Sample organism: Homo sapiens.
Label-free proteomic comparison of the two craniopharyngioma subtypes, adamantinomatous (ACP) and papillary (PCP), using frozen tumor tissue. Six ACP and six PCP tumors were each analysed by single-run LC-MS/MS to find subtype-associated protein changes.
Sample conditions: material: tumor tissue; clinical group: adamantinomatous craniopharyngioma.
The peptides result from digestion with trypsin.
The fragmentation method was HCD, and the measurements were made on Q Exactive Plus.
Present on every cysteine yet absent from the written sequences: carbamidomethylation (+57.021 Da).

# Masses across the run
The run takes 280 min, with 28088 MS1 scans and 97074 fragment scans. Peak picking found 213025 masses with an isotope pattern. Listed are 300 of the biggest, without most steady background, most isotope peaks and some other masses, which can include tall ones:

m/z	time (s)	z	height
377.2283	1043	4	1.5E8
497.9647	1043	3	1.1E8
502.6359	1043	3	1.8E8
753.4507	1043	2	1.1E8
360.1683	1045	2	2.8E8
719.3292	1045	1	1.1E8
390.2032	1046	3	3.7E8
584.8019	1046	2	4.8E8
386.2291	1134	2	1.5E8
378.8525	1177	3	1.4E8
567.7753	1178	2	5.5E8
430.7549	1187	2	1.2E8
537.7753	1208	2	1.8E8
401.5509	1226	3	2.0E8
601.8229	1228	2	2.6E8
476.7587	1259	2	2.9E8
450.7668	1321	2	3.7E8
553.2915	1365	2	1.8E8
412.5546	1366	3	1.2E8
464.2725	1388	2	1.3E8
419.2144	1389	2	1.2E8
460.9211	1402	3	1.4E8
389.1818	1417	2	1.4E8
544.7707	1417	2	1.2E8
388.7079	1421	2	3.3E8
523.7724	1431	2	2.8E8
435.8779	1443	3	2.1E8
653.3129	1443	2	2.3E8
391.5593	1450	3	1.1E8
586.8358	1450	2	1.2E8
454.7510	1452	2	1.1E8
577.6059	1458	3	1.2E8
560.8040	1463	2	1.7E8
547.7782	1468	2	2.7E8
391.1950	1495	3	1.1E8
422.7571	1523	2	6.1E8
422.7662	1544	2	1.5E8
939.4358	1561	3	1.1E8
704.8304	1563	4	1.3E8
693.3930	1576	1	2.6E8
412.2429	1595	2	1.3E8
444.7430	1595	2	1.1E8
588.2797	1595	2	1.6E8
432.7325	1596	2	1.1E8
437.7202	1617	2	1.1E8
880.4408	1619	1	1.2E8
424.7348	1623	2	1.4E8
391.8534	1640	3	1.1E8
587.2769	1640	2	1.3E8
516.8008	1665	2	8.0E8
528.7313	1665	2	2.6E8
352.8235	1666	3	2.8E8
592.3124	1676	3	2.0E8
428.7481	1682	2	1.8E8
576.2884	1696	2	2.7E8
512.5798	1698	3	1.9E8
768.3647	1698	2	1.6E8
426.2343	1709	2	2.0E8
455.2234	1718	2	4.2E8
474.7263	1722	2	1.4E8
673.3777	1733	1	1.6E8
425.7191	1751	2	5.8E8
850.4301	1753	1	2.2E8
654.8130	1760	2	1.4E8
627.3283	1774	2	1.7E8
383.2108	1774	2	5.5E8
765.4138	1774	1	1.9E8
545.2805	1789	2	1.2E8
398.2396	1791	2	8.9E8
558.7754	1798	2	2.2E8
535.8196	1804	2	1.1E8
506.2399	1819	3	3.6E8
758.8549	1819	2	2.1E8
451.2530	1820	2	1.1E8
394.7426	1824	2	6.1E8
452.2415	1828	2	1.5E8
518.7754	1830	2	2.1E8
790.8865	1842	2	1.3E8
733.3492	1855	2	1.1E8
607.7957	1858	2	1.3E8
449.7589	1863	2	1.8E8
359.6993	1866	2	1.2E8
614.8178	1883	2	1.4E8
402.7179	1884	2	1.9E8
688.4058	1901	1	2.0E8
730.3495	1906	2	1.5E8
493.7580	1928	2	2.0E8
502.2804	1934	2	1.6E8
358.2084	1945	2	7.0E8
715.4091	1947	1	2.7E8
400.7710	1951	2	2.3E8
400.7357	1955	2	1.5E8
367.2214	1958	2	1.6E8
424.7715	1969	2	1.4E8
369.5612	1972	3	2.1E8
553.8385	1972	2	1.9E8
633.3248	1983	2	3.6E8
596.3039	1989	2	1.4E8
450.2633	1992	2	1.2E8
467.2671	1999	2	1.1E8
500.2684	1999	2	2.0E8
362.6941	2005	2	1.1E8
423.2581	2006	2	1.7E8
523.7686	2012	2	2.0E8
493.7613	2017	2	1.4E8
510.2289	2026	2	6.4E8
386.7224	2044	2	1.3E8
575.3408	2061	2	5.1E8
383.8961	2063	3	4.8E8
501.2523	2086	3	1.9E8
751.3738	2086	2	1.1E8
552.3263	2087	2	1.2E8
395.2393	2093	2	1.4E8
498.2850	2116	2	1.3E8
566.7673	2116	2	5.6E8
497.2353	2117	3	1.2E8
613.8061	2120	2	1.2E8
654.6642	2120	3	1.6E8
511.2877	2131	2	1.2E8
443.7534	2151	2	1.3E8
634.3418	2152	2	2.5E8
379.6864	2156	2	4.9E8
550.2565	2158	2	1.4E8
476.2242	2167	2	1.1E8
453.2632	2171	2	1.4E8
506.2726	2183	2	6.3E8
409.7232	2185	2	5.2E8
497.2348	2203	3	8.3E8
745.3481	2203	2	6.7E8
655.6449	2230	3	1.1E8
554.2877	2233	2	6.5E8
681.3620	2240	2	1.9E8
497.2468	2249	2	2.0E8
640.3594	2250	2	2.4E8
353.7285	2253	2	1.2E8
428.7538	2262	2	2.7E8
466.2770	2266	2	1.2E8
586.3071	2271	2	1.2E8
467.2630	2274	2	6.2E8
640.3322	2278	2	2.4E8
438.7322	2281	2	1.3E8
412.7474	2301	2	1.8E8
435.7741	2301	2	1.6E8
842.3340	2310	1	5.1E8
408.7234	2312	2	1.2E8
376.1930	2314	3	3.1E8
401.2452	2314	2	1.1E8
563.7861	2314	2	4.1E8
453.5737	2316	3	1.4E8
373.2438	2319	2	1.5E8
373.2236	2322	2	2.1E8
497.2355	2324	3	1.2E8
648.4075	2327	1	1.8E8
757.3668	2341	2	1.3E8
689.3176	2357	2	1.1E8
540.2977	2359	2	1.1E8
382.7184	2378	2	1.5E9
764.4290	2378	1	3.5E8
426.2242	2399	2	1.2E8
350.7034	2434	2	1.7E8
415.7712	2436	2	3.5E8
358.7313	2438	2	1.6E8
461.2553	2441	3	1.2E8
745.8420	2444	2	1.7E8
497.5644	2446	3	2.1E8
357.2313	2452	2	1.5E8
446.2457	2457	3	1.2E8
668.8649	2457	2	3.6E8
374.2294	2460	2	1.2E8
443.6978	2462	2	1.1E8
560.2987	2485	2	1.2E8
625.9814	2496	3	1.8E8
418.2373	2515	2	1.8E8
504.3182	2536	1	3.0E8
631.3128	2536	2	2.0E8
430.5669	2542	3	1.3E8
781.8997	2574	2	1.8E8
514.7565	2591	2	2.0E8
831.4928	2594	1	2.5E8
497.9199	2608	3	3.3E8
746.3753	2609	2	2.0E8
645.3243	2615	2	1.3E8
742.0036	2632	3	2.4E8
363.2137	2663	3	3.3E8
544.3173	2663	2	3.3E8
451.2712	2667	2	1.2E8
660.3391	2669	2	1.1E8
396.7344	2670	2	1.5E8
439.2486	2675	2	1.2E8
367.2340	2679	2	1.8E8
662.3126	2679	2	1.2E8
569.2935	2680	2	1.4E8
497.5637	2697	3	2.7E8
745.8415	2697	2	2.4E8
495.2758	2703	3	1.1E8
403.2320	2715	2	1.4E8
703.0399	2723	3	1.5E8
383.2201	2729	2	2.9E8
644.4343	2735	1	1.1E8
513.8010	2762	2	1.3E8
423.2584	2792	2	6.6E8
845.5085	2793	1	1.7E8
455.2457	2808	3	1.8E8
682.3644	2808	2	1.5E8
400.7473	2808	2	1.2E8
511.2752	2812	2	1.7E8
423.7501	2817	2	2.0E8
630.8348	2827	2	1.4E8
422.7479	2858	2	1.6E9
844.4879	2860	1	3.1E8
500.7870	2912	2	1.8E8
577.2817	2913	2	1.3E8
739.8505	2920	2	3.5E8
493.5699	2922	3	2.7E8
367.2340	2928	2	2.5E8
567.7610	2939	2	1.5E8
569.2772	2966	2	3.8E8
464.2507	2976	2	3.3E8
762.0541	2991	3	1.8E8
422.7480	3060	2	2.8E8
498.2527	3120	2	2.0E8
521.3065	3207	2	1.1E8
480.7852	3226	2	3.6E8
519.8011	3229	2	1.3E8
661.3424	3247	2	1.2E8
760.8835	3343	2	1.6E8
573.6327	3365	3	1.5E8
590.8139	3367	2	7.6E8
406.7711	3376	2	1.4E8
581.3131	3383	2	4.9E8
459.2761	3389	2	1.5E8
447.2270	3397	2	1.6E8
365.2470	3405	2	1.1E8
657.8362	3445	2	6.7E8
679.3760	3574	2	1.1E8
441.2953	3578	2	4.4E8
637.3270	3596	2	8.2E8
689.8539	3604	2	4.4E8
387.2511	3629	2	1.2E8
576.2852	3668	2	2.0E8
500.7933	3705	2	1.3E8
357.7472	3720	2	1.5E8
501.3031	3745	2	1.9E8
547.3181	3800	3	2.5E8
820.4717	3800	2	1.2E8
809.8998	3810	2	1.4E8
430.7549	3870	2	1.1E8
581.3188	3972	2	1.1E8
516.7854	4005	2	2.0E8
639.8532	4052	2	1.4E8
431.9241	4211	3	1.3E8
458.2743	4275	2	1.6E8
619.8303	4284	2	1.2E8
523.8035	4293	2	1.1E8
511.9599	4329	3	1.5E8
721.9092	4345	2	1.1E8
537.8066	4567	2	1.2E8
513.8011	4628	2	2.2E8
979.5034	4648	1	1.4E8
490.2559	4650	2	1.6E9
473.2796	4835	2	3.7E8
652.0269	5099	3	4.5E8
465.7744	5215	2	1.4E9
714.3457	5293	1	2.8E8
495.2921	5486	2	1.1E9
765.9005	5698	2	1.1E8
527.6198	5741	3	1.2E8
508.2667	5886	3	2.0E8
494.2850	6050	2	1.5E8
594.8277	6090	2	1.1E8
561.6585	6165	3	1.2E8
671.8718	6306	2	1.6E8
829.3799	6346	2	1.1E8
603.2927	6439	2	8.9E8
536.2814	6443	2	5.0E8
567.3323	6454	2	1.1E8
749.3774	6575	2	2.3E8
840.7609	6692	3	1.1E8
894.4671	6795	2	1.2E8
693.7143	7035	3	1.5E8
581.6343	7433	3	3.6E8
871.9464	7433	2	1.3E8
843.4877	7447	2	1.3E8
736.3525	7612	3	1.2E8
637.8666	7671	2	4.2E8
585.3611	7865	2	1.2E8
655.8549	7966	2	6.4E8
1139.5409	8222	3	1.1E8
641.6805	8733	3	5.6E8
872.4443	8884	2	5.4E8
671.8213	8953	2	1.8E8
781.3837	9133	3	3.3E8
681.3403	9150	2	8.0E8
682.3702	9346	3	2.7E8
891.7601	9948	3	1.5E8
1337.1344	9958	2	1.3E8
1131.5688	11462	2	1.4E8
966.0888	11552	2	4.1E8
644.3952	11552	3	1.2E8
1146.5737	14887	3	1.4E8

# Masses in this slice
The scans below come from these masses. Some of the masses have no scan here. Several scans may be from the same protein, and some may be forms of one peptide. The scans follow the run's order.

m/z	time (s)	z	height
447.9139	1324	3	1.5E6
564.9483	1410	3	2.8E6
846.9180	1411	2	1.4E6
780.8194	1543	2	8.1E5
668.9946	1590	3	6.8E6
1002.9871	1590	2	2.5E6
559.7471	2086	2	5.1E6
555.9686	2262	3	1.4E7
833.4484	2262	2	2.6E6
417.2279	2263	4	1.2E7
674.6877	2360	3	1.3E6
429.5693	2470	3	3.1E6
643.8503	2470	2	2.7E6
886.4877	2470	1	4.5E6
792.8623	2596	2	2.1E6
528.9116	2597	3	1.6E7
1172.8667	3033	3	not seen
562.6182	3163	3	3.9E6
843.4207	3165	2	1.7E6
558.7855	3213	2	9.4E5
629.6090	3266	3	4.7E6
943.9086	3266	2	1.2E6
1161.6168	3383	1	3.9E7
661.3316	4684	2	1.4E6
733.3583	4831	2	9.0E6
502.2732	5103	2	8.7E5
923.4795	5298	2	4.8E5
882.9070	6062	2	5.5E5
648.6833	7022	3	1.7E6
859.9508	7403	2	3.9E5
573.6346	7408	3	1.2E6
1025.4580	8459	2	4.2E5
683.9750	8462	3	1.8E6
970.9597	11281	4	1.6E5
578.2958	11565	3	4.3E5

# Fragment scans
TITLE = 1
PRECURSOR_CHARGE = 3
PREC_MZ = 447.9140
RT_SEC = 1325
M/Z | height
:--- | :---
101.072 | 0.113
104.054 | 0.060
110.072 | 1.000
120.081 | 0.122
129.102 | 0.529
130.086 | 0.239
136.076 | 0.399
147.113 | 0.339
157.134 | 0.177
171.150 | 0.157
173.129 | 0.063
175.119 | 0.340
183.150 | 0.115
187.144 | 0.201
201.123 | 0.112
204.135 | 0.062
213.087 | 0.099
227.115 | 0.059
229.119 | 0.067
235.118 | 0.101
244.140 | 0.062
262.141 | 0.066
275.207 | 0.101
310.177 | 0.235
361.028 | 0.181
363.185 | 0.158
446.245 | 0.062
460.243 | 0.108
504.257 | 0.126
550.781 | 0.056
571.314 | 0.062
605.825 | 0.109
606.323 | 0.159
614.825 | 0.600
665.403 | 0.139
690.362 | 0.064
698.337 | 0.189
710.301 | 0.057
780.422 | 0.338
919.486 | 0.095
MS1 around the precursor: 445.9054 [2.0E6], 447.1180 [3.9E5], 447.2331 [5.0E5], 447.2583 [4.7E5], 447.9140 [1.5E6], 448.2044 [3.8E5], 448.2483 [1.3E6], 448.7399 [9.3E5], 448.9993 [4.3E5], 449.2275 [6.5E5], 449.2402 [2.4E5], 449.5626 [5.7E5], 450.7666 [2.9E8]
Proposed peptide: ISRPPTSVGHYK [99%]
Labelled peaks: 147.113 = y1, 310.177 = y2, 504.257 = y4, 690.362 = y6, 571.314 = y10 2+, 614.825 = y11 2+, 201.123 = b2, 129.102 = y1-H2O, 130.086 = y1-NH3, 605.825 = y11-H2O 2+, 173.129 = a2, 244.140 = int(SR), 110.072 = Imm-H, 136.076 = Imm-Y, 606.323 = y11-H2O 2+ iso1

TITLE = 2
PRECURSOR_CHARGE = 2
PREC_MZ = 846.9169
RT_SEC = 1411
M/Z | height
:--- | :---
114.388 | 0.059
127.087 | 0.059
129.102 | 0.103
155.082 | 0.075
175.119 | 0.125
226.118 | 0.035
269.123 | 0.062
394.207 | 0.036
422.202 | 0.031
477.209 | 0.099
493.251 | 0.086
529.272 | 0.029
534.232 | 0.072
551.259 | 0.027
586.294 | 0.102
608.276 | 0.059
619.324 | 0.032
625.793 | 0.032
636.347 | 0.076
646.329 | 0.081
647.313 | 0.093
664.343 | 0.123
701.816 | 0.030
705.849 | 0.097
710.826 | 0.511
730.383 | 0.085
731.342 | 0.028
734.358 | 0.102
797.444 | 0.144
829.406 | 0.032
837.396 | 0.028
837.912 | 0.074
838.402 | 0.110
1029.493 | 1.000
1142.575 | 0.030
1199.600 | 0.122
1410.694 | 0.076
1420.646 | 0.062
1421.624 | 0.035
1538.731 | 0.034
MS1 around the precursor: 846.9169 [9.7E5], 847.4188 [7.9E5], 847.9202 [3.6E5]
Proposed peptide: ADLNHLGALGSDNPGNK [90%]
Labelled peaks: 529.272 = y5, 731.342 = y7, 1029.493 = y11, 1142.575 = y12, 551.259 = b5, 664.343 = b6, 129.102 = y1-H2O, 534.232 = b5-NH3, 646.329 = b6-H2O, 647.313 = b6-NH3, 636.347 = a6, 837.912 = precursor-H2O 2+, 838.402 = precursor-NH3 2+, 127.087 = int(PG-CO), 155.082 = int(PG), 269.123 = int(NPG)

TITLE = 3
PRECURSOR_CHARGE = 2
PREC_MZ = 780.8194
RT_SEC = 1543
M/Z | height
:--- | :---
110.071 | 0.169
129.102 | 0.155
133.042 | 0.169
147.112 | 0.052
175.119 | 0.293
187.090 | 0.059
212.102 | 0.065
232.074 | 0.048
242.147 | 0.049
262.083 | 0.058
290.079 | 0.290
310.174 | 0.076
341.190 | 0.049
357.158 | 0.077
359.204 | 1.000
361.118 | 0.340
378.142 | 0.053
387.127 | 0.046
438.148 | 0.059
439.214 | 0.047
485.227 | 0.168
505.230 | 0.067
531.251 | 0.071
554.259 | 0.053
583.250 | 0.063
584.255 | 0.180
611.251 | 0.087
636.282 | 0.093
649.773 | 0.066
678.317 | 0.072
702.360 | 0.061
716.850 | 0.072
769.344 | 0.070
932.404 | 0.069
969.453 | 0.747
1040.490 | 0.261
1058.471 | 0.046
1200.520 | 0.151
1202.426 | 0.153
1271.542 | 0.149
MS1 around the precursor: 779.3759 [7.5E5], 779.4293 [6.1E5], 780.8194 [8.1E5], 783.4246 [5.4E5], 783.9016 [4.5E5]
Proposed peptide: CEACAPGHFGDPSR [99%]
Labelled peaks: 175.119 = y1, 359.204 = y3, 531.251 = y5, 678.317 = y6, 969.453 = y9, 485.227 = y9 2+, 1040.490 = y10, 1200.520 = y11, 1271.542 = y12, 636.282 = y12 2+, 290.079 = b2, 361.118 = b3, 1202.426 = b11, 341.190 = y3-H2O, 133.042 = a1, 262.083 = a2, 232.074 = int(AC), 110.071 = Imm-H

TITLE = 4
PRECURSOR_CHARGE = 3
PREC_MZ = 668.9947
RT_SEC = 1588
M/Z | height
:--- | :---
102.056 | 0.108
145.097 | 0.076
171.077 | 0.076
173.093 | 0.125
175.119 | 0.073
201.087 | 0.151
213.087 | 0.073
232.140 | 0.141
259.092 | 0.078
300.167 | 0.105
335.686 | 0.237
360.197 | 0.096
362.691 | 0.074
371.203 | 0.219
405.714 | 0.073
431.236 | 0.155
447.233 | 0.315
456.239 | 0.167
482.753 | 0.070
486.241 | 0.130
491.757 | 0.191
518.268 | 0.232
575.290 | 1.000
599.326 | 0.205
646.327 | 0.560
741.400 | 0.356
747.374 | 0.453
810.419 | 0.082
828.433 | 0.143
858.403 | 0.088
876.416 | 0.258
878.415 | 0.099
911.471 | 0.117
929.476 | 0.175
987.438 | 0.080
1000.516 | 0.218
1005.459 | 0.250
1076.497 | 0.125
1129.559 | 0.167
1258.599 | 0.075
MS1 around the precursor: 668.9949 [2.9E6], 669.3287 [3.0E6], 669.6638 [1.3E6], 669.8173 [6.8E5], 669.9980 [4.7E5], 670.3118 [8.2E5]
Proposed peptide: RAGNSLAASTAEETAGSAQGR [99%]
Labelled peaks: 175.119 = y1, 232.140 = y2, 360.197 = y3, 431.236 = y4, 518.268 = y5, 575.290 = y6, 646.327 = y7, 747.374 = y8, 876.416 = y9, 1005.459 = y10, 1076.497 = y11, 486.241 = b5, 599.326 = b6, 300.167 = b6 2+, 335.686 = b7 2+, 741.400 = b8, 371.203 = b8 2+, 828.433 = b9, 929.476 = b10, 1000.516 = b11, 1129.559 = b12, 1258.599 = b13, 858.403 = y9-H2O, 362.691 = b8-NH3 2+, 810.419 = b9-H2O, 405.714 = b9-H2O 2+, 911.471 = b10-H2O, 456.239 = b10-H2O 2+, 491.757 = b11-H2O 2+, 878.415 = b19-H2O 2+, 145.097 = int(TA-CO), 173.093 = int(TA), 201.087 = int(AE), 259.092 = int(EE), 102.056 = Imm-E

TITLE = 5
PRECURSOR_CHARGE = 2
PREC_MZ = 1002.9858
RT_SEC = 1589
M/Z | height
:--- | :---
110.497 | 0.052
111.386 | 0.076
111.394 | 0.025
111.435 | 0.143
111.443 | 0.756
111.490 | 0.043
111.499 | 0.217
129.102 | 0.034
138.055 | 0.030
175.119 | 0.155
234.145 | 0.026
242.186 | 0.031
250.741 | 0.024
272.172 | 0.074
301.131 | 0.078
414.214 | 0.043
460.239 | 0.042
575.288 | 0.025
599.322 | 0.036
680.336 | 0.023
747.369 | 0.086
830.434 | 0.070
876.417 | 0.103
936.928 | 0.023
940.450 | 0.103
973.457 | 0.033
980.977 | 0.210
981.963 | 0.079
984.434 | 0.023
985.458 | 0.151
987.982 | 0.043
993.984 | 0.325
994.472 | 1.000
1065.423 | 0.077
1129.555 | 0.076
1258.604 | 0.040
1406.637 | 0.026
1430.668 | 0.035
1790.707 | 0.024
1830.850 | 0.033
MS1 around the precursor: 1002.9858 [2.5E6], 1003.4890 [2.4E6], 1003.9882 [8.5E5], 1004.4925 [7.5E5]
Same neutral mass as scan 4, in a different charge state and at about the same time. The peaks in common include scan 4's b6, b12, b13, y1, y6, y8 and y9.
Proposed peptide: RAGNSLAASTAEETAGSAQGR [90%]
Labelled peaks: 175.119 = y1, 575.288 = y6, 747.369 = y8, 876.417 = y9, 1406.637 = y15, 599.322 = b6, 1129.555 = b12, 1258.604 = b13, 680.336 = b14 2+, 1430.668 = b15, 1830.850 = b20, 414.214 = y4-NH3, 993.984 = precursor-H2O 2+, 994.472 = precursor-NH3 2+

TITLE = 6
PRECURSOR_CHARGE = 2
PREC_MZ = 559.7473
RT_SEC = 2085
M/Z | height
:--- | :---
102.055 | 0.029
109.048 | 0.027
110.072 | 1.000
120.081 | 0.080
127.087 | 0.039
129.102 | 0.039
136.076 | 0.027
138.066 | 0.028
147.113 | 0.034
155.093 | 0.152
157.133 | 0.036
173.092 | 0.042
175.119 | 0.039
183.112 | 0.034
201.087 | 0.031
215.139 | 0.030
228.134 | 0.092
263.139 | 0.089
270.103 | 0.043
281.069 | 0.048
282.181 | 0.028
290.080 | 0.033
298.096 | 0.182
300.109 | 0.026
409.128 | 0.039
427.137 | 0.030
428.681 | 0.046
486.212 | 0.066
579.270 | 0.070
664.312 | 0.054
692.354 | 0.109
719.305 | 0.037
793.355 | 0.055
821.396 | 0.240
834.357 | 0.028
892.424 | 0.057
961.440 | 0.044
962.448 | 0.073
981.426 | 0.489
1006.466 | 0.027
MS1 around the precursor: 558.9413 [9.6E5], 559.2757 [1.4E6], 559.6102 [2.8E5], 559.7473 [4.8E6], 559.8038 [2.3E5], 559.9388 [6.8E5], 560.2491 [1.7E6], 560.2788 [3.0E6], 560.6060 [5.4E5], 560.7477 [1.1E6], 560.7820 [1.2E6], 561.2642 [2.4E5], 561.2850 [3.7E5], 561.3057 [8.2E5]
Proposed peptide: HCELCRPF [99%]
Labelled peaks: 263.139 = y2, 579.270 = y4, 692.354 = y5, 821.396 = y6, 981.426 = y7, 298.096 = b2, 427.137 = b3, 428.681 = b6 2+, 409.128 = b3-H2O, 270.103 = a2, 290.080 = int(CE), 102.055 = Imm-E, 110.072 = Imm-H, 120.081 = Imm-F

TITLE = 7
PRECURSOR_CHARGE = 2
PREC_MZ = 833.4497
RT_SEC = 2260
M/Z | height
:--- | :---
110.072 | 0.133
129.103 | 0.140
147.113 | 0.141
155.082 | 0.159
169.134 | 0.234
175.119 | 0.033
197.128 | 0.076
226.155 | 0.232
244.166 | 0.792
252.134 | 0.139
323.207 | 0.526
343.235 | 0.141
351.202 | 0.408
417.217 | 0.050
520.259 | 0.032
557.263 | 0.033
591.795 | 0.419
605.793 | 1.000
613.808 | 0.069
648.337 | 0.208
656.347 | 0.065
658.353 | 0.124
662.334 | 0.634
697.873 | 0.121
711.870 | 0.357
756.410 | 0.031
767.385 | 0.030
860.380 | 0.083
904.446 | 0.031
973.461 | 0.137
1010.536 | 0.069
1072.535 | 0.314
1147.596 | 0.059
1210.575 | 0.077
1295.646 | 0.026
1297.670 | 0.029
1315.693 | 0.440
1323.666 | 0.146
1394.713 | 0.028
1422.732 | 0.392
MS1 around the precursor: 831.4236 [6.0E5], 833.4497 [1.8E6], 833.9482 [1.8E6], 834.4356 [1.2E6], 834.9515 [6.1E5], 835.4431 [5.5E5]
Proposed peptide: PGPVPAHSLCGHLVPK [99%]
Labelled peaks: 147.113 = y1, 244.166 = y2, 343.235 = y3, 1010.536 = y9, 1147.596 = y10, 1315.693 = y12, 658.353 = y12 2+, 756.410 = y14 2+, 155.082 = b2, 252.134 = b3, 351.202 = b4, 656.347 = b7, 1210.575 = b12, 605.793 = b12 2+, 1323.666 = b13, 662.334 = b13 2+, 1422.732 = b14, 711.870 = b14 2+, 129.103 = y1-H2O, 226.155 = y2-H2O, 1297.670 = y12-H2O, 323.207 = a4, 169.134 = int(PV-CO), 197.128 = int(PV), 110.072 = Imm-H

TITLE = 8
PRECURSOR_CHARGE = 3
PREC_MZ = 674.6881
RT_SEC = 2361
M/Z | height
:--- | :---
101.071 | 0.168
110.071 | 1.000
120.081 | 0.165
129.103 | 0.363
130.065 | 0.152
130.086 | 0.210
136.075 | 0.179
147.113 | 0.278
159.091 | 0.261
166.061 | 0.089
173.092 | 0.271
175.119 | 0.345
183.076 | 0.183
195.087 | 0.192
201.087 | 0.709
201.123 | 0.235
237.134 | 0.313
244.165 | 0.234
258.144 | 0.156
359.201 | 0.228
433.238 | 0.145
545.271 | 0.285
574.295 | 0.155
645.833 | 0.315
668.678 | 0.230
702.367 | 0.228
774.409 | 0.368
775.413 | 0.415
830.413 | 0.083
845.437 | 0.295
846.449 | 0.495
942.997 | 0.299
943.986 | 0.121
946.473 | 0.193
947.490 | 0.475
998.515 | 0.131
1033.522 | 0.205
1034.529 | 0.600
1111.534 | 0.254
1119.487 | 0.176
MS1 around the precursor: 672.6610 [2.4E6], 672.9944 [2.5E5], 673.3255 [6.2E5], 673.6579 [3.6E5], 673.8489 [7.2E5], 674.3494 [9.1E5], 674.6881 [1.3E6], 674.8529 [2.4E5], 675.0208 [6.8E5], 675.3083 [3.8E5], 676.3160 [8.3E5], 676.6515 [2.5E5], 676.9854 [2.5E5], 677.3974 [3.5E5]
Proposed peptide: HGTLRPGVTNEQLWSAQK [90%]
Labelled peaks: 147.113 = y1, 433.238 = y4, 942.997 = y17 2+, 195.087 = b2, 645.833 = b12 2+, 702.367 = b13 2+, 129.103 = y1-H2O, 130.086 = y1-NH3, 258.144 = y2-NH3, 830.413 = b15-NH3 2+, 668.678 = precursor-H2O 3+, 101.071 = Imm-Q, 110.071 = Imm-H, 159.091 = Imm-W

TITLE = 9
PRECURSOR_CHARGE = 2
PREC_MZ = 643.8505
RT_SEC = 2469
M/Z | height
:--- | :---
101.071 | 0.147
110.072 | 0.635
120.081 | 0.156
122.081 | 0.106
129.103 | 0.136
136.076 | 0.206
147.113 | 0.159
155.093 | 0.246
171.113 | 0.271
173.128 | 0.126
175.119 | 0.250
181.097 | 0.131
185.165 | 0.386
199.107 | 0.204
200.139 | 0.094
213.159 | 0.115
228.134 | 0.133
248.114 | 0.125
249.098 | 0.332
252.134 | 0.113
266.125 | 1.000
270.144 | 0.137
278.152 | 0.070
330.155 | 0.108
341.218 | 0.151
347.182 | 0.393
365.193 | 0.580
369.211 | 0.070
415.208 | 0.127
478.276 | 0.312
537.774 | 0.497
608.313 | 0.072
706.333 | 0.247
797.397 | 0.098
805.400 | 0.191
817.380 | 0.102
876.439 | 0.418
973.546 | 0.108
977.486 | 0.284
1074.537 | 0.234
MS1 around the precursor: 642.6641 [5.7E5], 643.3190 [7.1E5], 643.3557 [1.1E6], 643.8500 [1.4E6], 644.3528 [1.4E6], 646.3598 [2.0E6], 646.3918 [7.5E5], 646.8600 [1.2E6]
Proposed peptide: LVPTAVYQHMK [99%]
Labelled peaks: 147.113 = y1, 278.152 = y2, 415.208 = y3, 706.333 = y5, 805.400 = y6, 876.439 = y7, 977.486 = y8, 1074.537 = y9, 537.774 = y9 2+, 213.159 = b2, 129.103 = y1-H2O, 185.165 = a2, 252.134 = int(PTA-H2O), 270.144 = int(PTA), 369.211 = int(VPTA), 101.071 = Imm-Q, 110.072 = Imm-H, 136.076 = Imm-Y

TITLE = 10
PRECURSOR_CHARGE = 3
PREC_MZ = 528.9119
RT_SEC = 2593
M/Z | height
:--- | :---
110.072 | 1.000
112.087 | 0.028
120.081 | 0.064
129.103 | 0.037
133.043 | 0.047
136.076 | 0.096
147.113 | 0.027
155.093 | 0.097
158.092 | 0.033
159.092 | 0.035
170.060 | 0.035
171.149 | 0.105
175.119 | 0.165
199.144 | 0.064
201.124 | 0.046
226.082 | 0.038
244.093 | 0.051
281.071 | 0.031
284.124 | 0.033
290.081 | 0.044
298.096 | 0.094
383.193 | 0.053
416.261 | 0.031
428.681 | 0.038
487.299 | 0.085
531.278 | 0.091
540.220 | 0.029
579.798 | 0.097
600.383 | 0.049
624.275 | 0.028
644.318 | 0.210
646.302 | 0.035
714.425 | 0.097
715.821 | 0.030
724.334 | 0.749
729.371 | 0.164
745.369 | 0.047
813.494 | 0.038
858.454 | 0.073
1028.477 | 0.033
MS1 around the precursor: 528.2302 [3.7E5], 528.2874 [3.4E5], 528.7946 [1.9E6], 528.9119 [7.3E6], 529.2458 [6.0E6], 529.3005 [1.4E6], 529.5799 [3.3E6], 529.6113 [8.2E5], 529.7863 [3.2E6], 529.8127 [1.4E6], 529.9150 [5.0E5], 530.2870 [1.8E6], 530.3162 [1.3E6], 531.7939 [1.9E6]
Against scan 6, the neutral mass is about 466.23 Da heavier. Shared peaks include scan 6's b2 and b6 2+. Moved by the same mass: scan 6's y2 to 729.371 (y5 here).
Proposed peptide: HCELCRPFFYR [99%]
Labelled peaks: 175.119 = y1, 729.371 = y5, 579.798 = y8 2+, 644.318 = y9 2+, 724.334 = y10 2+, 298.096 = b2, 540.220 = b4, 428.681 = b6 2+, 624.275 = b9 2+, 158.092 = y1-NH3, 1028.477 = y7-NH3, 715.821 = y10-NH3 2+, 290.081 = int(CE), 110.072 = Imm-H, 112.087 = Imm-R-NH3, 120.081 = Imm-F, 133.043 = Imm-C(cam), 136.076 = Imm-Y
Another precursor seems to contribute: VVIVDPETGK (2+), giving 147.113 = y1, 199.144 = b2, 531.278 = y5, 646.302 = y6, 745.369 = y7, 858.454 = y8

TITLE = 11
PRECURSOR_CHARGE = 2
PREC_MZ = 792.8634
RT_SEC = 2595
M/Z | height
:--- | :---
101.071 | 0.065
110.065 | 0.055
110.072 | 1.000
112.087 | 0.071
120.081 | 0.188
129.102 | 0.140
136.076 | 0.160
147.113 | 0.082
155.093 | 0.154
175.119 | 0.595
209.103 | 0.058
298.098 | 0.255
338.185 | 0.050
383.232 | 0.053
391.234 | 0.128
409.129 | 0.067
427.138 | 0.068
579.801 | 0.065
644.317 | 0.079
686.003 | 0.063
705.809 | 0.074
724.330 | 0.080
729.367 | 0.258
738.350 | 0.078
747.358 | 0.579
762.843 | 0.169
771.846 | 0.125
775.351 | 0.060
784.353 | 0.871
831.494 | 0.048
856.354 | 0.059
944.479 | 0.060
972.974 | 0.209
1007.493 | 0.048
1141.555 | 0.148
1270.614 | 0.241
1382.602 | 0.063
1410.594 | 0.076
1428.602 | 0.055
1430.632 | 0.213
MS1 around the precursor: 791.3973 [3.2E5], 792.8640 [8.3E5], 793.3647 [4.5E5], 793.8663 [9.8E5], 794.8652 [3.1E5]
The same neutral mass as scan 10, in a different charge state and at about the same time. Shared peaks include that scan's b2, y1, y5, y8 2+, y9 2+ and y10 2+.
Proposed peptide: HCELCRPFFYR [99%]
Labelled peaks: 175.119 = y1, 338.185 = y2, 729.367 = y5, 579.801 = y8 2+, 644.317 = y9 2+, 724.330 = y10 2+, 298.098 = b2, 427.138 = b3, 856.354 = b6, 1410.594 = b10, 705.809 = b10 2+, 1141.555 = y8-NH3, 1270.614 = y9-NH3, 1430.632 = y10-NH3, 409.129 = b3-H2O, 1382.602 = a10, 784.353 = precursor-NH3 2+, 110.072 = Imm-H, 112.087 = Imm-R-NH3, 120.081 = Imm-F, 136.076 = Imm-Y

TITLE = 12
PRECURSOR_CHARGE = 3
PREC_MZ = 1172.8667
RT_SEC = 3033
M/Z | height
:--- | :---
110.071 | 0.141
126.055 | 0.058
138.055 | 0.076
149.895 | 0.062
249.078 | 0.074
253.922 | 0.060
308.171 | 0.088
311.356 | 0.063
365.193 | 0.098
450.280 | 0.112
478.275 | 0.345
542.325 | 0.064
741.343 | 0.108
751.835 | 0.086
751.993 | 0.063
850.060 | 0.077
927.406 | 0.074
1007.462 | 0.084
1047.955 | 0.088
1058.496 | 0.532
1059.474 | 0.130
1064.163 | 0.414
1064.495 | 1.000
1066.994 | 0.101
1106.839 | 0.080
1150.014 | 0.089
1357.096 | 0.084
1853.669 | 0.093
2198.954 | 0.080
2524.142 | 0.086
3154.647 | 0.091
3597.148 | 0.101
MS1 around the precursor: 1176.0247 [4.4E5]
Proposed peptide: no peptide assigned

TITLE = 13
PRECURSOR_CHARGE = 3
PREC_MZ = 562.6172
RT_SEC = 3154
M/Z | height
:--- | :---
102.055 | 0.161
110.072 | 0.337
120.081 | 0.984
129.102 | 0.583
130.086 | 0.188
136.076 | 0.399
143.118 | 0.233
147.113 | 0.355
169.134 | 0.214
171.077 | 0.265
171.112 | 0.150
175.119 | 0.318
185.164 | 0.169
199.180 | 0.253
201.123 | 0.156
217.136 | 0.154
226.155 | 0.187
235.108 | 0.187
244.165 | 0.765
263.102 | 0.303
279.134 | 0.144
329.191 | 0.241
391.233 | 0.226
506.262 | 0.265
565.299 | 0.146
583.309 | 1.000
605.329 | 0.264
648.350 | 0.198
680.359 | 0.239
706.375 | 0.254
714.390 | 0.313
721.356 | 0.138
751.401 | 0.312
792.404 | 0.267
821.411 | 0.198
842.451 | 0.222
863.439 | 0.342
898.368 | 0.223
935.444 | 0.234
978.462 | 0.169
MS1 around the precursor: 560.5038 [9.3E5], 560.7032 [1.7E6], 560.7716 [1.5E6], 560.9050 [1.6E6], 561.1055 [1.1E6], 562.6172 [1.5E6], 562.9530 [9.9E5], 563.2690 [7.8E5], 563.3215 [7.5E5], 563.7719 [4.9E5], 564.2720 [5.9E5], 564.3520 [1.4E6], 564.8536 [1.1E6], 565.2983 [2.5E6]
Proposed peptide: KPIEDPANDTVDFPK [99%]
Labelled peaks: 147.113 = y1, 244.165 = y2, 391.233 = y3, 506.262 = y4, 605.329 = y5, 706.375 = y6, 821.411 = y7, 935.444 = y8, 226.155 = b2, 583.309 = b5, 680.359 = b6, 751.401 = b7, 129.102 = y1-H2O, 130.086 = y1-NH3, 565.299 = b5-H2O, 201.123 = int(TV), 235.108 = int(DF-CO), 263.102 = int(DF), 102.055 = Imm-E, 120.081 = Imm-F

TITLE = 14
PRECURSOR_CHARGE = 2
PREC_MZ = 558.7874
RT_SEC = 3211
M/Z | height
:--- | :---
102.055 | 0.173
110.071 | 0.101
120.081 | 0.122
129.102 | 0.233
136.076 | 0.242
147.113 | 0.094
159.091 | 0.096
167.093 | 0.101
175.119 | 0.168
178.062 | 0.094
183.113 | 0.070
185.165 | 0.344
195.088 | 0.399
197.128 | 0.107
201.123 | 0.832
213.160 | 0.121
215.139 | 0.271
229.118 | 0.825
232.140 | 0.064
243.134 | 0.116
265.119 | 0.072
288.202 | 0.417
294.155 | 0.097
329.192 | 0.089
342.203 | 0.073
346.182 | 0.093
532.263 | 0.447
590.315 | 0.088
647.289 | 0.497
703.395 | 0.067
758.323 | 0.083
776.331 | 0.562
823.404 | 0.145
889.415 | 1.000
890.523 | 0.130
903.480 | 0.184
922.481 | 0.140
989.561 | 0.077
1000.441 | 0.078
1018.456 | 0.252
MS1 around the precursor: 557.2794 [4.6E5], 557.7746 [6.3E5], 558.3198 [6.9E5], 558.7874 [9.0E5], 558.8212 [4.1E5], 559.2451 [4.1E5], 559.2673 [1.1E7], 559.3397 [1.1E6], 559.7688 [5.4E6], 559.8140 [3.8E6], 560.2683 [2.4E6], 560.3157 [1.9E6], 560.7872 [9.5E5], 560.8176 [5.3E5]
Proposed peptide: GHVCIFDIR [98%]
Labelled peaks: 175.119 = y1, 288.202 = y2, 823.404 = y6, 922.481 = y7, 195.088 = b2, 294.155 = b3, 167.093 = a2, 110.071 = Imm-H, 120.081 = Imm-F
Another precursor seems to contribute: VELEDWNGR (2+), giving 229.118 = b2, 232.140 = y2, 342.203 = b3, 346.182 = y3, 532.263 = y4, 647.289 = y5, 776.331 = y6, 889.415 = y7, 1018.456 = y8

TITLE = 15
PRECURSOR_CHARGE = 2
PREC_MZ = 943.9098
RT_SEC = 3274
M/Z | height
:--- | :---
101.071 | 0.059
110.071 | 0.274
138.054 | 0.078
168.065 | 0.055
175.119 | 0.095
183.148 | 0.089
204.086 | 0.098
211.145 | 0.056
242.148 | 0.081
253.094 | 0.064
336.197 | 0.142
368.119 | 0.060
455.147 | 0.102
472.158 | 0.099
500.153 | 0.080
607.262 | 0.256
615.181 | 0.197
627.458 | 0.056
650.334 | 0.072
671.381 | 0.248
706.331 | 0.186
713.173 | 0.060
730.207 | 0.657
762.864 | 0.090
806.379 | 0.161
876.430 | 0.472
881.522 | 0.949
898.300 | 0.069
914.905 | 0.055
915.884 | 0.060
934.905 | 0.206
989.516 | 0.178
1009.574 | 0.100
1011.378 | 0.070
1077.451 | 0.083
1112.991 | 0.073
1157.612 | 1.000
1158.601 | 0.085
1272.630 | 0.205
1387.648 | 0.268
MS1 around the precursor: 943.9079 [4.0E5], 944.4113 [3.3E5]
Proposed peptide: CDSHDDPALGLVSGQCR [99%]
Labelled peaks: 175.119 = y1, 607.262 = y5, 706.331 = y6, 876.430 = y8, 989.516 = y9, 1157.612 = y11, 1272.630 = y12, 1387.648 = y13, 762.864 = y14 2+, 806.379 = y15 2+, 500.153 = b4, 615.181 = b5, 730.207 = b6, 898.300 = b8, 1011.378 = b9, 472.158 = a4, 934.905 = precursor-H2O 2+, 242.148 = int(ALG), 253.094 = int(HD), 368.119 = int(HDD), 101.071 = Imm-Q, 110.071 = Imm-H

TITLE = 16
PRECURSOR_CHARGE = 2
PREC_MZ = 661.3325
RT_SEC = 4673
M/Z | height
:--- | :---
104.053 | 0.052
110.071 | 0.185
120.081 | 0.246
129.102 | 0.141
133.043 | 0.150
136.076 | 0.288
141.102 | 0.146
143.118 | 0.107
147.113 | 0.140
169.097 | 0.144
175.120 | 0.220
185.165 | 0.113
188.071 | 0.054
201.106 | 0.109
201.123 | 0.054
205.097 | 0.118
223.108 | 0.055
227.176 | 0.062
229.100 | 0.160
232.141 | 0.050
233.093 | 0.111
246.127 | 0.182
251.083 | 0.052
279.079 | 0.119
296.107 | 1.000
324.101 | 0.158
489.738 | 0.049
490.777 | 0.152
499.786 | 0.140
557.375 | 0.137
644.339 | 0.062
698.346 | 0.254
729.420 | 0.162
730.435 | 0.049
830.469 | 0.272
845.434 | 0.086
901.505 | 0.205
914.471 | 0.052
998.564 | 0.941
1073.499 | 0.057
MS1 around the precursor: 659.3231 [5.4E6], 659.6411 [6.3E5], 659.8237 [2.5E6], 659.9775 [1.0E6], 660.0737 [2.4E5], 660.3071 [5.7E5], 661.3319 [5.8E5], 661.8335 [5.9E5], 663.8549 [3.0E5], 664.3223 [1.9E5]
Proposed peptide: CYPATGDLLVGR [99%]
Labelled peaks: 175.120 = y1, 232.141 = y2, 557.375 = y5, 729.420 = y7, 830.469 = y8, 901.505 = y9, 998.564 = y10, 499.786 = y10 2+, 324.101 = b2, 490.777 = y10-H2O 2+, 133.043 = a1, 296.107 = a2, 141.102 = int(PA-CO), 169.097 = int(PA), 227.176 = int(LL), 136.076 = Imm-Y

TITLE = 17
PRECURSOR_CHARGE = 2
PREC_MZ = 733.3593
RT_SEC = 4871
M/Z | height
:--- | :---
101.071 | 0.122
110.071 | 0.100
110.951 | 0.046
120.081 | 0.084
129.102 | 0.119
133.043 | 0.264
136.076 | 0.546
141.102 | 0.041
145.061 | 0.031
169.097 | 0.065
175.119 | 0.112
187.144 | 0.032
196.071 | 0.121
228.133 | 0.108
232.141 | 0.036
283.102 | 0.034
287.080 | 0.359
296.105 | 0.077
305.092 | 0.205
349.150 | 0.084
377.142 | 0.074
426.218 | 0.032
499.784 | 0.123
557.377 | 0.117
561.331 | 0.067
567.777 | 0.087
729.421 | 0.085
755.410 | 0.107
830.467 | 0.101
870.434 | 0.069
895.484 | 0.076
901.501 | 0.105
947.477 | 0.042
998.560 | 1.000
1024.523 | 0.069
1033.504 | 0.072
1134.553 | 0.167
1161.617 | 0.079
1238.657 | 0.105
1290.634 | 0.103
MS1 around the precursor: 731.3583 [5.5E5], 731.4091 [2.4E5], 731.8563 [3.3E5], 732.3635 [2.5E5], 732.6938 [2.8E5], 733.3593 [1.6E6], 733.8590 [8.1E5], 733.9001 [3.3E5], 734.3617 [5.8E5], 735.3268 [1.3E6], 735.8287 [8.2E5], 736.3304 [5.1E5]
Against scan 16, this peptide measures about 144.05 Da heavier. Shared peaks include scan 16's y1, y2, y5, y7, y8, y9, y10 and y10 2+.
Proposed peptide: GSCYPATGDLLVGR [99%]
Labelled peaks: 175.119 = y1, 232.141 = y2, 557.377 = y5, 729.421 = y7, 830.467 = y8, 901.501 = y9, 998.560 = y10, 499.784 = y10 2+, 1161.617 = y11, 145.061 = b2, 305.092 = b3, 287.080 = b3-H2O, 141.102 = int(PA-CO), 169.097 = int(PA), 133.043 = Imm-C(cam), 136.076 = Imm-Y

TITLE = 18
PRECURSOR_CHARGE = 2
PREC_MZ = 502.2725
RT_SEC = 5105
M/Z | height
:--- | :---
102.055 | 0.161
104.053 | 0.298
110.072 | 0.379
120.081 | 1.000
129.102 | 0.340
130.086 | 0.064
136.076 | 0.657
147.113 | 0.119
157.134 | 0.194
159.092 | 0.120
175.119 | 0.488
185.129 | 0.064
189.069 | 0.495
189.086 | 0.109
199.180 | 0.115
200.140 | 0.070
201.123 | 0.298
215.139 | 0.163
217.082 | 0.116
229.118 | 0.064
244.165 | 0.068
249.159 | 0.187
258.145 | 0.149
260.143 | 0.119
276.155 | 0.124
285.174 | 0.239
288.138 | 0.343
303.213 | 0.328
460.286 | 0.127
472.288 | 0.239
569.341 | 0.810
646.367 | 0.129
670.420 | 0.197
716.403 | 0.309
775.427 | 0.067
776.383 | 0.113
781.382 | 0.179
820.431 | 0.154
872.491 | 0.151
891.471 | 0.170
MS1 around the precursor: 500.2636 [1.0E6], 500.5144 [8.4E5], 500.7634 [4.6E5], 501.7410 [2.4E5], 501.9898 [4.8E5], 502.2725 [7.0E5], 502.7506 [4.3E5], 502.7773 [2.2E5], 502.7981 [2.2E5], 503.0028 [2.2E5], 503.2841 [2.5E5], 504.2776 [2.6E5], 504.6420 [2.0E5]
Proposed peptide: MGVFPPISR [99%]
Labelled peaks: 175.119 = y1, 472.288 = y4, 569.341 = y5, 285.174 = y5 2+, 716.403 = y6, 872.491 = y8, 189.069 = b2, 288.138 = b3, 260.143 = a3, 201.123 = int(IS), 104.053 = Imm-M, 120.081 = Imm-F

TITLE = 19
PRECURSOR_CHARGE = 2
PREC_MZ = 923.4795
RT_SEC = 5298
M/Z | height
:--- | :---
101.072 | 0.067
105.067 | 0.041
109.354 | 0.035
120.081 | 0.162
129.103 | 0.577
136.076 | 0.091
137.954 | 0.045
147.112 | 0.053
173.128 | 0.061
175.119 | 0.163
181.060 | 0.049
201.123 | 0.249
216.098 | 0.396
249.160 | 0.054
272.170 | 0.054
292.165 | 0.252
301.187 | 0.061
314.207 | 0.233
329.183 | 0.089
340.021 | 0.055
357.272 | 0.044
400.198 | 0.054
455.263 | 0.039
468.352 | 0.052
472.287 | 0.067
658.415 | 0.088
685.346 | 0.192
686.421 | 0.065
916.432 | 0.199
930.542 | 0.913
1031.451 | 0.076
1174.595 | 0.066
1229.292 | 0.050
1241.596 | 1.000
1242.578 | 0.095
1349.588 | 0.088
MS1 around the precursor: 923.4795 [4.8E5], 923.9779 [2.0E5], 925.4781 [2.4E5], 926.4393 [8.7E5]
Proposed peptide: SLIYKPLDGEWGTNPR [99%]
Labelled peaks: 175.119 = y1, 272.170 = y2, 916.432 = y8, 1031.451 = y9, 1241.596 = y11, 685.346 = y12 2+, 201.123 = b2, 314.207 = b3, 173.128 = a2, 216.098 = int(TN), 292.165 = int(YK), 136.076 = Imm-Y

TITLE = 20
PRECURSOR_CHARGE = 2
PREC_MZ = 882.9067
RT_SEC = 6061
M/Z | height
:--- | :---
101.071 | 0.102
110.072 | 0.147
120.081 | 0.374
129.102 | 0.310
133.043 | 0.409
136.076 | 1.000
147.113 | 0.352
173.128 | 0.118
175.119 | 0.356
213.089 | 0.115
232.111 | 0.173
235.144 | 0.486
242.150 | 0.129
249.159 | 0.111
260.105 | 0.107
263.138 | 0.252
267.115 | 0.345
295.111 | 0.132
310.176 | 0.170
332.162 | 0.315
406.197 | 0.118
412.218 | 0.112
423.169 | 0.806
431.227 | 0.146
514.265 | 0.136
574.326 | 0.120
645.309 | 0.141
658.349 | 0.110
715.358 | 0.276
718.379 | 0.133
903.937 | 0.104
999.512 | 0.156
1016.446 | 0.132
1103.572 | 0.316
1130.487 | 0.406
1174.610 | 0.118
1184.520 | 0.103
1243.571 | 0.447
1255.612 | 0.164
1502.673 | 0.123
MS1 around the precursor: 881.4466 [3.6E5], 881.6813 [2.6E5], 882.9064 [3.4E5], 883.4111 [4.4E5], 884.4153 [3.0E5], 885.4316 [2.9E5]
Proposed peptide: VYCVINNQEMGFYK [99%]
Labelled peaks: 147.113 = y1, 310.176 = y2, 514.265 = y4, 645.309 = y5, 1016.446 = y8, 1130.487 = y9, 1243.571 = y10, 1502.673 = y12, 263.138 = b2, 423.169 = b3, 129.102 = y1-H2O, 235.144 = a2, 232.111 = int(CV-CO), 260.105 = int(CV), 101.071 = Imm-Q, 120.081 = Imm-F, 133.043 = Imm-C(cam), 136.076 = Imm-Y

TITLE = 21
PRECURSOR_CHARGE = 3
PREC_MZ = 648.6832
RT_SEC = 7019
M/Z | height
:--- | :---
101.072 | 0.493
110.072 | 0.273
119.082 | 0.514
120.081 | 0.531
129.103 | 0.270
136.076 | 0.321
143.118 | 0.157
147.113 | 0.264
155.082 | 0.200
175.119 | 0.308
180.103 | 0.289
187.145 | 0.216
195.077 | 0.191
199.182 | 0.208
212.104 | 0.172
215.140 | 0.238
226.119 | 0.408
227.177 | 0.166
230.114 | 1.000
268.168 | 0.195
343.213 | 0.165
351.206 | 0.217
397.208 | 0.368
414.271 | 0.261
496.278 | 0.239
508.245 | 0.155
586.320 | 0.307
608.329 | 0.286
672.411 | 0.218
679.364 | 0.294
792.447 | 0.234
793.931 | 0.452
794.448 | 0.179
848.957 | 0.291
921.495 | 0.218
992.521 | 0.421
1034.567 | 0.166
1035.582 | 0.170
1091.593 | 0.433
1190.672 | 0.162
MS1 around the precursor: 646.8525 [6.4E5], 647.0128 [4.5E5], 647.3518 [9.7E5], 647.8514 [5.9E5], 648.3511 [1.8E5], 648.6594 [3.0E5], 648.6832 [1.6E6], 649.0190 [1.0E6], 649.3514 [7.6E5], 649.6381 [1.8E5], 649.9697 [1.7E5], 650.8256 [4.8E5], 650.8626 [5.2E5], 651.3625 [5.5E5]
Proposed peptide: TQQPGLEVVAEIAGHAPAR [99%]
Labelled peaks: 175.119 = y1, 343.213 = y3, 608.329 = y6, 679.364 = y7, 792.447 = y8, 921.495 = y9, 992.521 = y10, 1091.593 = y11, 1190.672 = y12, 793.931 = y16 2+, 230.114 = b2, 848.957 = y17-H2O 2+, 212.104 = b2-H2O, 155.082 = int(PG), 226.119 = int(QP), 268.168 = int(PGL), 397.208 = int(PGLE), 496.278 = int(PGLEV), 101.072 = Imm-Q, 110.072 = Imm-H

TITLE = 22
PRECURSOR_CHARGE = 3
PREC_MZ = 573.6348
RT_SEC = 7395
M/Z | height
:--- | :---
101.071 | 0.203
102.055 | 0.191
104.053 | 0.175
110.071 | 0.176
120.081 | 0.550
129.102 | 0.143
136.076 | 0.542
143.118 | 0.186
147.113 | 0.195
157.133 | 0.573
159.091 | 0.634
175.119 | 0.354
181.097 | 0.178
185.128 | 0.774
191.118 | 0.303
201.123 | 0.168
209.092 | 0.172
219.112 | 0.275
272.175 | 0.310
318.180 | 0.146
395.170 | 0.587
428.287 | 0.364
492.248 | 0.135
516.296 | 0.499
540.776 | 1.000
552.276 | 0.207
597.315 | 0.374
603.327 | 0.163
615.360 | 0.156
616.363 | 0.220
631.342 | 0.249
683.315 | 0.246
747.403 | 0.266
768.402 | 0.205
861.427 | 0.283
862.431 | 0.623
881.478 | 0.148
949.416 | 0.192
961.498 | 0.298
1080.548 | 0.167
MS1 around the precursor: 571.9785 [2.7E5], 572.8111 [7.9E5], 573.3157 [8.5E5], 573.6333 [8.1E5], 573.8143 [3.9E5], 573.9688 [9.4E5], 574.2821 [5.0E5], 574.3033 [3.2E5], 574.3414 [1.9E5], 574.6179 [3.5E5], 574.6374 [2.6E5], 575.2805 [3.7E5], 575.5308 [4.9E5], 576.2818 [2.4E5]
Proposed peptide: EPWLLPSQHN(+0.98)DIIR [85%]
Labelled peaks: 175.119 = y1, 631.342 = y5, 768.402 = y6, 492.248 = y8 2+, 1080.548 = y9, 540.776 = y9 2+, 597.315 = y10 2+, 209.092 = b2-H2O, 395.170 = b3-H2O, 102.055 = a1, 101.071 = Imm-Q, 110.071 = Imm-H, 159.091 = Imm-W

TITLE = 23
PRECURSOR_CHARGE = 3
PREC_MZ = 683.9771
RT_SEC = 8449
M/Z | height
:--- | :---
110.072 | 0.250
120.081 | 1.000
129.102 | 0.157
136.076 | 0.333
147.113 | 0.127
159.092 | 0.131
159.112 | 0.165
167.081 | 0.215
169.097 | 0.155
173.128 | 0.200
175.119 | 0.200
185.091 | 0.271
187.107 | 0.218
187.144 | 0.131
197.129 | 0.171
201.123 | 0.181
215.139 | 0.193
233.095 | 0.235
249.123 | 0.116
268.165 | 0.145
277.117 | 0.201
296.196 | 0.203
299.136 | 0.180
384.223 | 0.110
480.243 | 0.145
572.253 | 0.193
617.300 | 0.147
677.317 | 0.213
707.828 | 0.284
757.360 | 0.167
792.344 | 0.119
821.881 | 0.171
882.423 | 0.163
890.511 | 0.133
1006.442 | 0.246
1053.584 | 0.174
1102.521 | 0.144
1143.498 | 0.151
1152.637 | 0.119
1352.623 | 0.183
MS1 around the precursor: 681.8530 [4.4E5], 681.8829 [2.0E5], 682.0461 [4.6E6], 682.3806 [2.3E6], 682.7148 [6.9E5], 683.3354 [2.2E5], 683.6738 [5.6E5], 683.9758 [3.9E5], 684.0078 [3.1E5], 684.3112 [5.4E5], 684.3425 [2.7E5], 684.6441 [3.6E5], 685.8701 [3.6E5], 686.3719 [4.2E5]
Proposed peptide: EMFEVTGLHDVDQGWMR [99%]
Labelled peaks: 175.119 = y1, 677.317 = y5, 792.344 = y6, 1006.442 = y8, 1143.498 = y9, 572.253 = y9 2+, 707.828 = y12 2+, 757.360 = y13 2+, 821.881 = y14 2+, 233.095 = a2, 173.128 = int(VT-CO), 201.123 = int(VT), 249.123 = int(FE-CO), 277.117 = int(FE), 110.072 = Imm-H, 120.081 = Imm-F, 159.092 = Imm-W

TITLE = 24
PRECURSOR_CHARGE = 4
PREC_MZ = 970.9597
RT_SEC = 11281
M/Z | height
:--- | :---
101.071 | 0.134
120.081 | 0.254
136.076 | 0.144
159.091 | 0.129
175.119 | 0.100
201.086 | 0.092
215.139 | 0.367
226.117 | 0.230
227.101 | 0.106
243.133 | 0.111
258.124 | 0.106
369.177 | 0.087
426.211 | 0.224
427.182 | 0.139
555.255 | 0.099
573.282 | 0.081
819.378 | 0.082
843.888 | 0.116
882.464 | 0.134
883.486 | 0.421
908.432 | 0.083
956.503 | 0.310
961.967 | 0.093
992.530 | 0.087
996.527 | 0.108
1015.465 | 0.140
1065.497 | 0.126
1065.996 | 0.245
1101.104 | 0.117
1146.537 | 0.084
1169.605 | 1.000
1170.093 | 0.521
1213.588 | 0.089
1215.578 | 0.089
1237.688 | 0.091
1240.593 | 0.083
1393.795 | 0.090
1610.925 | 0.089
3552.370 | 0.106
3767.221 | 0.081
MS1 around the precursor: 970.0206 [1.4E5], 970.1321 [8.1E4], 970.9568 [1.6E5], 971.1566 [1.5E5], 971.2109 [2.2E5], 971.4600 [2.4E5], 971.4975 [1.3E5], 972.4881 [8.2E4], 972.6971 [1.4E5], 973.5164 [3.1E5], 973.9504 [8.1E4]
Proposed peptide: EIGEATEHLTQLEADLTDVQ(+0.98)DENFNANHALSGLER [35%]; or EIGEATEHLTQLEADLTDVQDEN(+0.98)FNANHALSGLER [30%]; or EIGEATEHLTQLEADLTDVQDENFN(+0.98)ANHALSGLER [20%]
Positional isomers that this scan does not fully resolve.
Labelled peaks, assuming the first: 175.119 = y1, 882.464 = y8, 996.527 = y9, 843.888 = y15 2+, 908.432 = y16 2+, 1015.465 = y18 2+, 1065.996 = y19 2+, 1215.578 = y22 2+, 1213.588 = y33 3+, 243.133 = b2, 819.378 = b15 2+, 1146.537 = b21-H2O 2+, 215.139 = a2, 101.071 = Imm-Q, 120.081 = Imm-F

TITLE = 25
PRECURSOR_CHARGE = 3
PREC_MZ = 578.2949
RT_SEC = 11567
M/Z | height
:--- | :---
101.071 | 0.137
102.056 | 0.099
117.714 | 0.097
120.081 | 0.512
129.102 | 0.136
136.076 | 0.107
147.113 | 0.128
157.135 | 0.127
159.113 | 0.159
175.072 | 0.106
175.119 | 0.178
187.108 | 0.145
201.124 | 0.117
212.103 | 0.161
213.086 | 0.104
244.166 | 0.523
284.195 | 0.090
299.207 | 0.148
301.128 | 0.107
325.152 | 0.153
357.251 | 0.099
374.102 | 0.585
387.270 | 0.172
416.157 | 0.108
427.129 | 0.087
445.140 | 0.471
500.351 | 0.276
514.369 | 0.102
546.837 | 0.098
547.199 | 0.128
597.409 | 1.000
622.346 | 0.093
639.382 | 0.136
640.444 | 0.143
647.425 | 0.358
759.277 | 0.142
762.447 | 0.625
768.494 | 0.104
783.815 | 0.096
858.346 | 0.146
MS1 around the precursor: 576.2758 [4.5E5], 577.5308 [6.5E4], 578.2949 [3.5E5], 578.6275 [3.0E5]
Proposed peptide: YHDMPDVIDFLVLR [99%]
Labelled peaks: 175.119 = y1, 387.270 = y3, 500.351 = y4, 647.425 = y5, 762.447 = y6, 301.128 = b2, 416.157 = b3, 547.199 = b4, 759.277 = b6, 858.346 = b7, 120.081 = Imm-F, 136.076 = Imm-Y

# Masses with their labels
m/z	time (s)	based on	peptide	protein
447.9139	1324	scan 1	ISRPPTSVGHYK	B4GALT3
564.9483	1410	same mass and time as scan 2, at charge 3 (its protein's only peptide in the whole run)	ADLNHLGALGSDNPGNK	USP29 (rests on one peptide)
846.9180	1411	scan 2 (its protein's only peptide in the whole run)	ADLNHLGALGSDNPGNK	USP29 (rests on one peptide)
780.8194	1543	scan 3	CEACAPGHFGDPSR	LAMB2
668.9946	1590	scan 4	RAGNSLAASTAEETAGSAQGR	LAMB2
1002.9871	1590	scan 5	RAGNSLAASTAEETAGSAQGR	LAMB2
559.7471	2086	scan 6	HCELCRPF	LAMB2
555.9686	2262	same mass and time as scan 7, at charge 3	PGPVPAHSLCGHLVPK	LAMB2
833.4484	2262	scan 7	PGPVPAHSLCGHLVPK	LAMB2
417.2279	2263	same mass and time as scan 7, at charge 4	PGPVPAHSLCGHLVPK	LAMB2
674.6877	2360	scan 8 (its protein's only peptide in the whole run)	HGTLRPGVTNEQLWSAQK	SFXN5 (rests on one peptide)
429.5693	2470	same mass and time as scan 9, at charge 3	LVPTAVYQHMK	PHIP
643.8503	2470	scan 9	LVPTAVYQHMK	PHIP
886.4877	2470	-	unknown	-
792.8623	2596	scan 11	HCELCRPFFYR	LAMB2
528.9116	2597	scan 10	HCELCRPFFYR	LAMB2
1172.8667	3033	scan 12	unknown	-
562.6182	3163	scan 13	KPIEDPANDTVDFPK	CTNND1
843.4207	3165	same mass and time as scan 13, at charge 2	KPIEDPANDTVDFPK	CTNND1
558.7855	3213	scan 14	GHVCIFDIR	DMXL2
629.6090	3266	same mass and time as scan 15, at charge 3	CDSHDDPALGLVSGQCR	LAMB2
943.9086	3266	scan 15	CDSHDDPALGLVSGQCR	LAMB2
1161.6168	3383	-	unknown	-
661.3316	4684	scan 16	CYPATGDLLVGR	LAMB2
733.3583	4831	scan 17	GSCYPATGDLLVGR	LAMB2
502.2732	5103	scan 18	MGVFPPISR	NUP155
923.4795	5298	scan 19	SLIYKPLDGEWGTNPR	PHIP
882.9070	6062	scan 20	VYCVINNQEMGFYK	SPTBN1
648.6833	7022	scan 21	TQQPGLEVVAEIAGHAPAR	MAN1C1
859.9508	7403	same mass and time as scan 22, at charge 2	EPWLLPSQHN(+0.98)DIIR	GANAB
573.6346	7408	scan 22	EPWLLPSQHN(+0.98)DIIR	GANAB
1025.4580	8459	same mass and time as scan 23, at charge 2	EMFEVTGLHDVDQGWMR	CHID1
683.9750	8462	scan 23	EMFEVTGLHDVDQGWMR	CHID1
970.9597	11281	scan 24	EIGEATEHLTQLEADLTDVQ(+0.98)DENFNANHALSGLER (site uncertain)	LAMB2
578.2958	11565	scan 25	YHDMPDVIDFLVLR	PHIP (or a close relative)

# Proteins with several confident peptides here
- Scans 3, 4, 5, 6, 7, 10, 11, 15, 16, 17 and 24: 9 peptides of Laminin subunit beta-2 (LAMB2, P55268). These scans cover residues 45-58, 385-395, 423-439, 645-660, 965-978, 1268-1302 and 1674-1694 of its 1798 residues.
- Scans 9, 19 and 25: 3 peptides of PH-interacting protein (PHIP, Q8WWQ0). These scans cover residues 164-174, 1042-1055 and 1146-1161 of its 1821 residues. 1 of the peptides could also come from a close relative.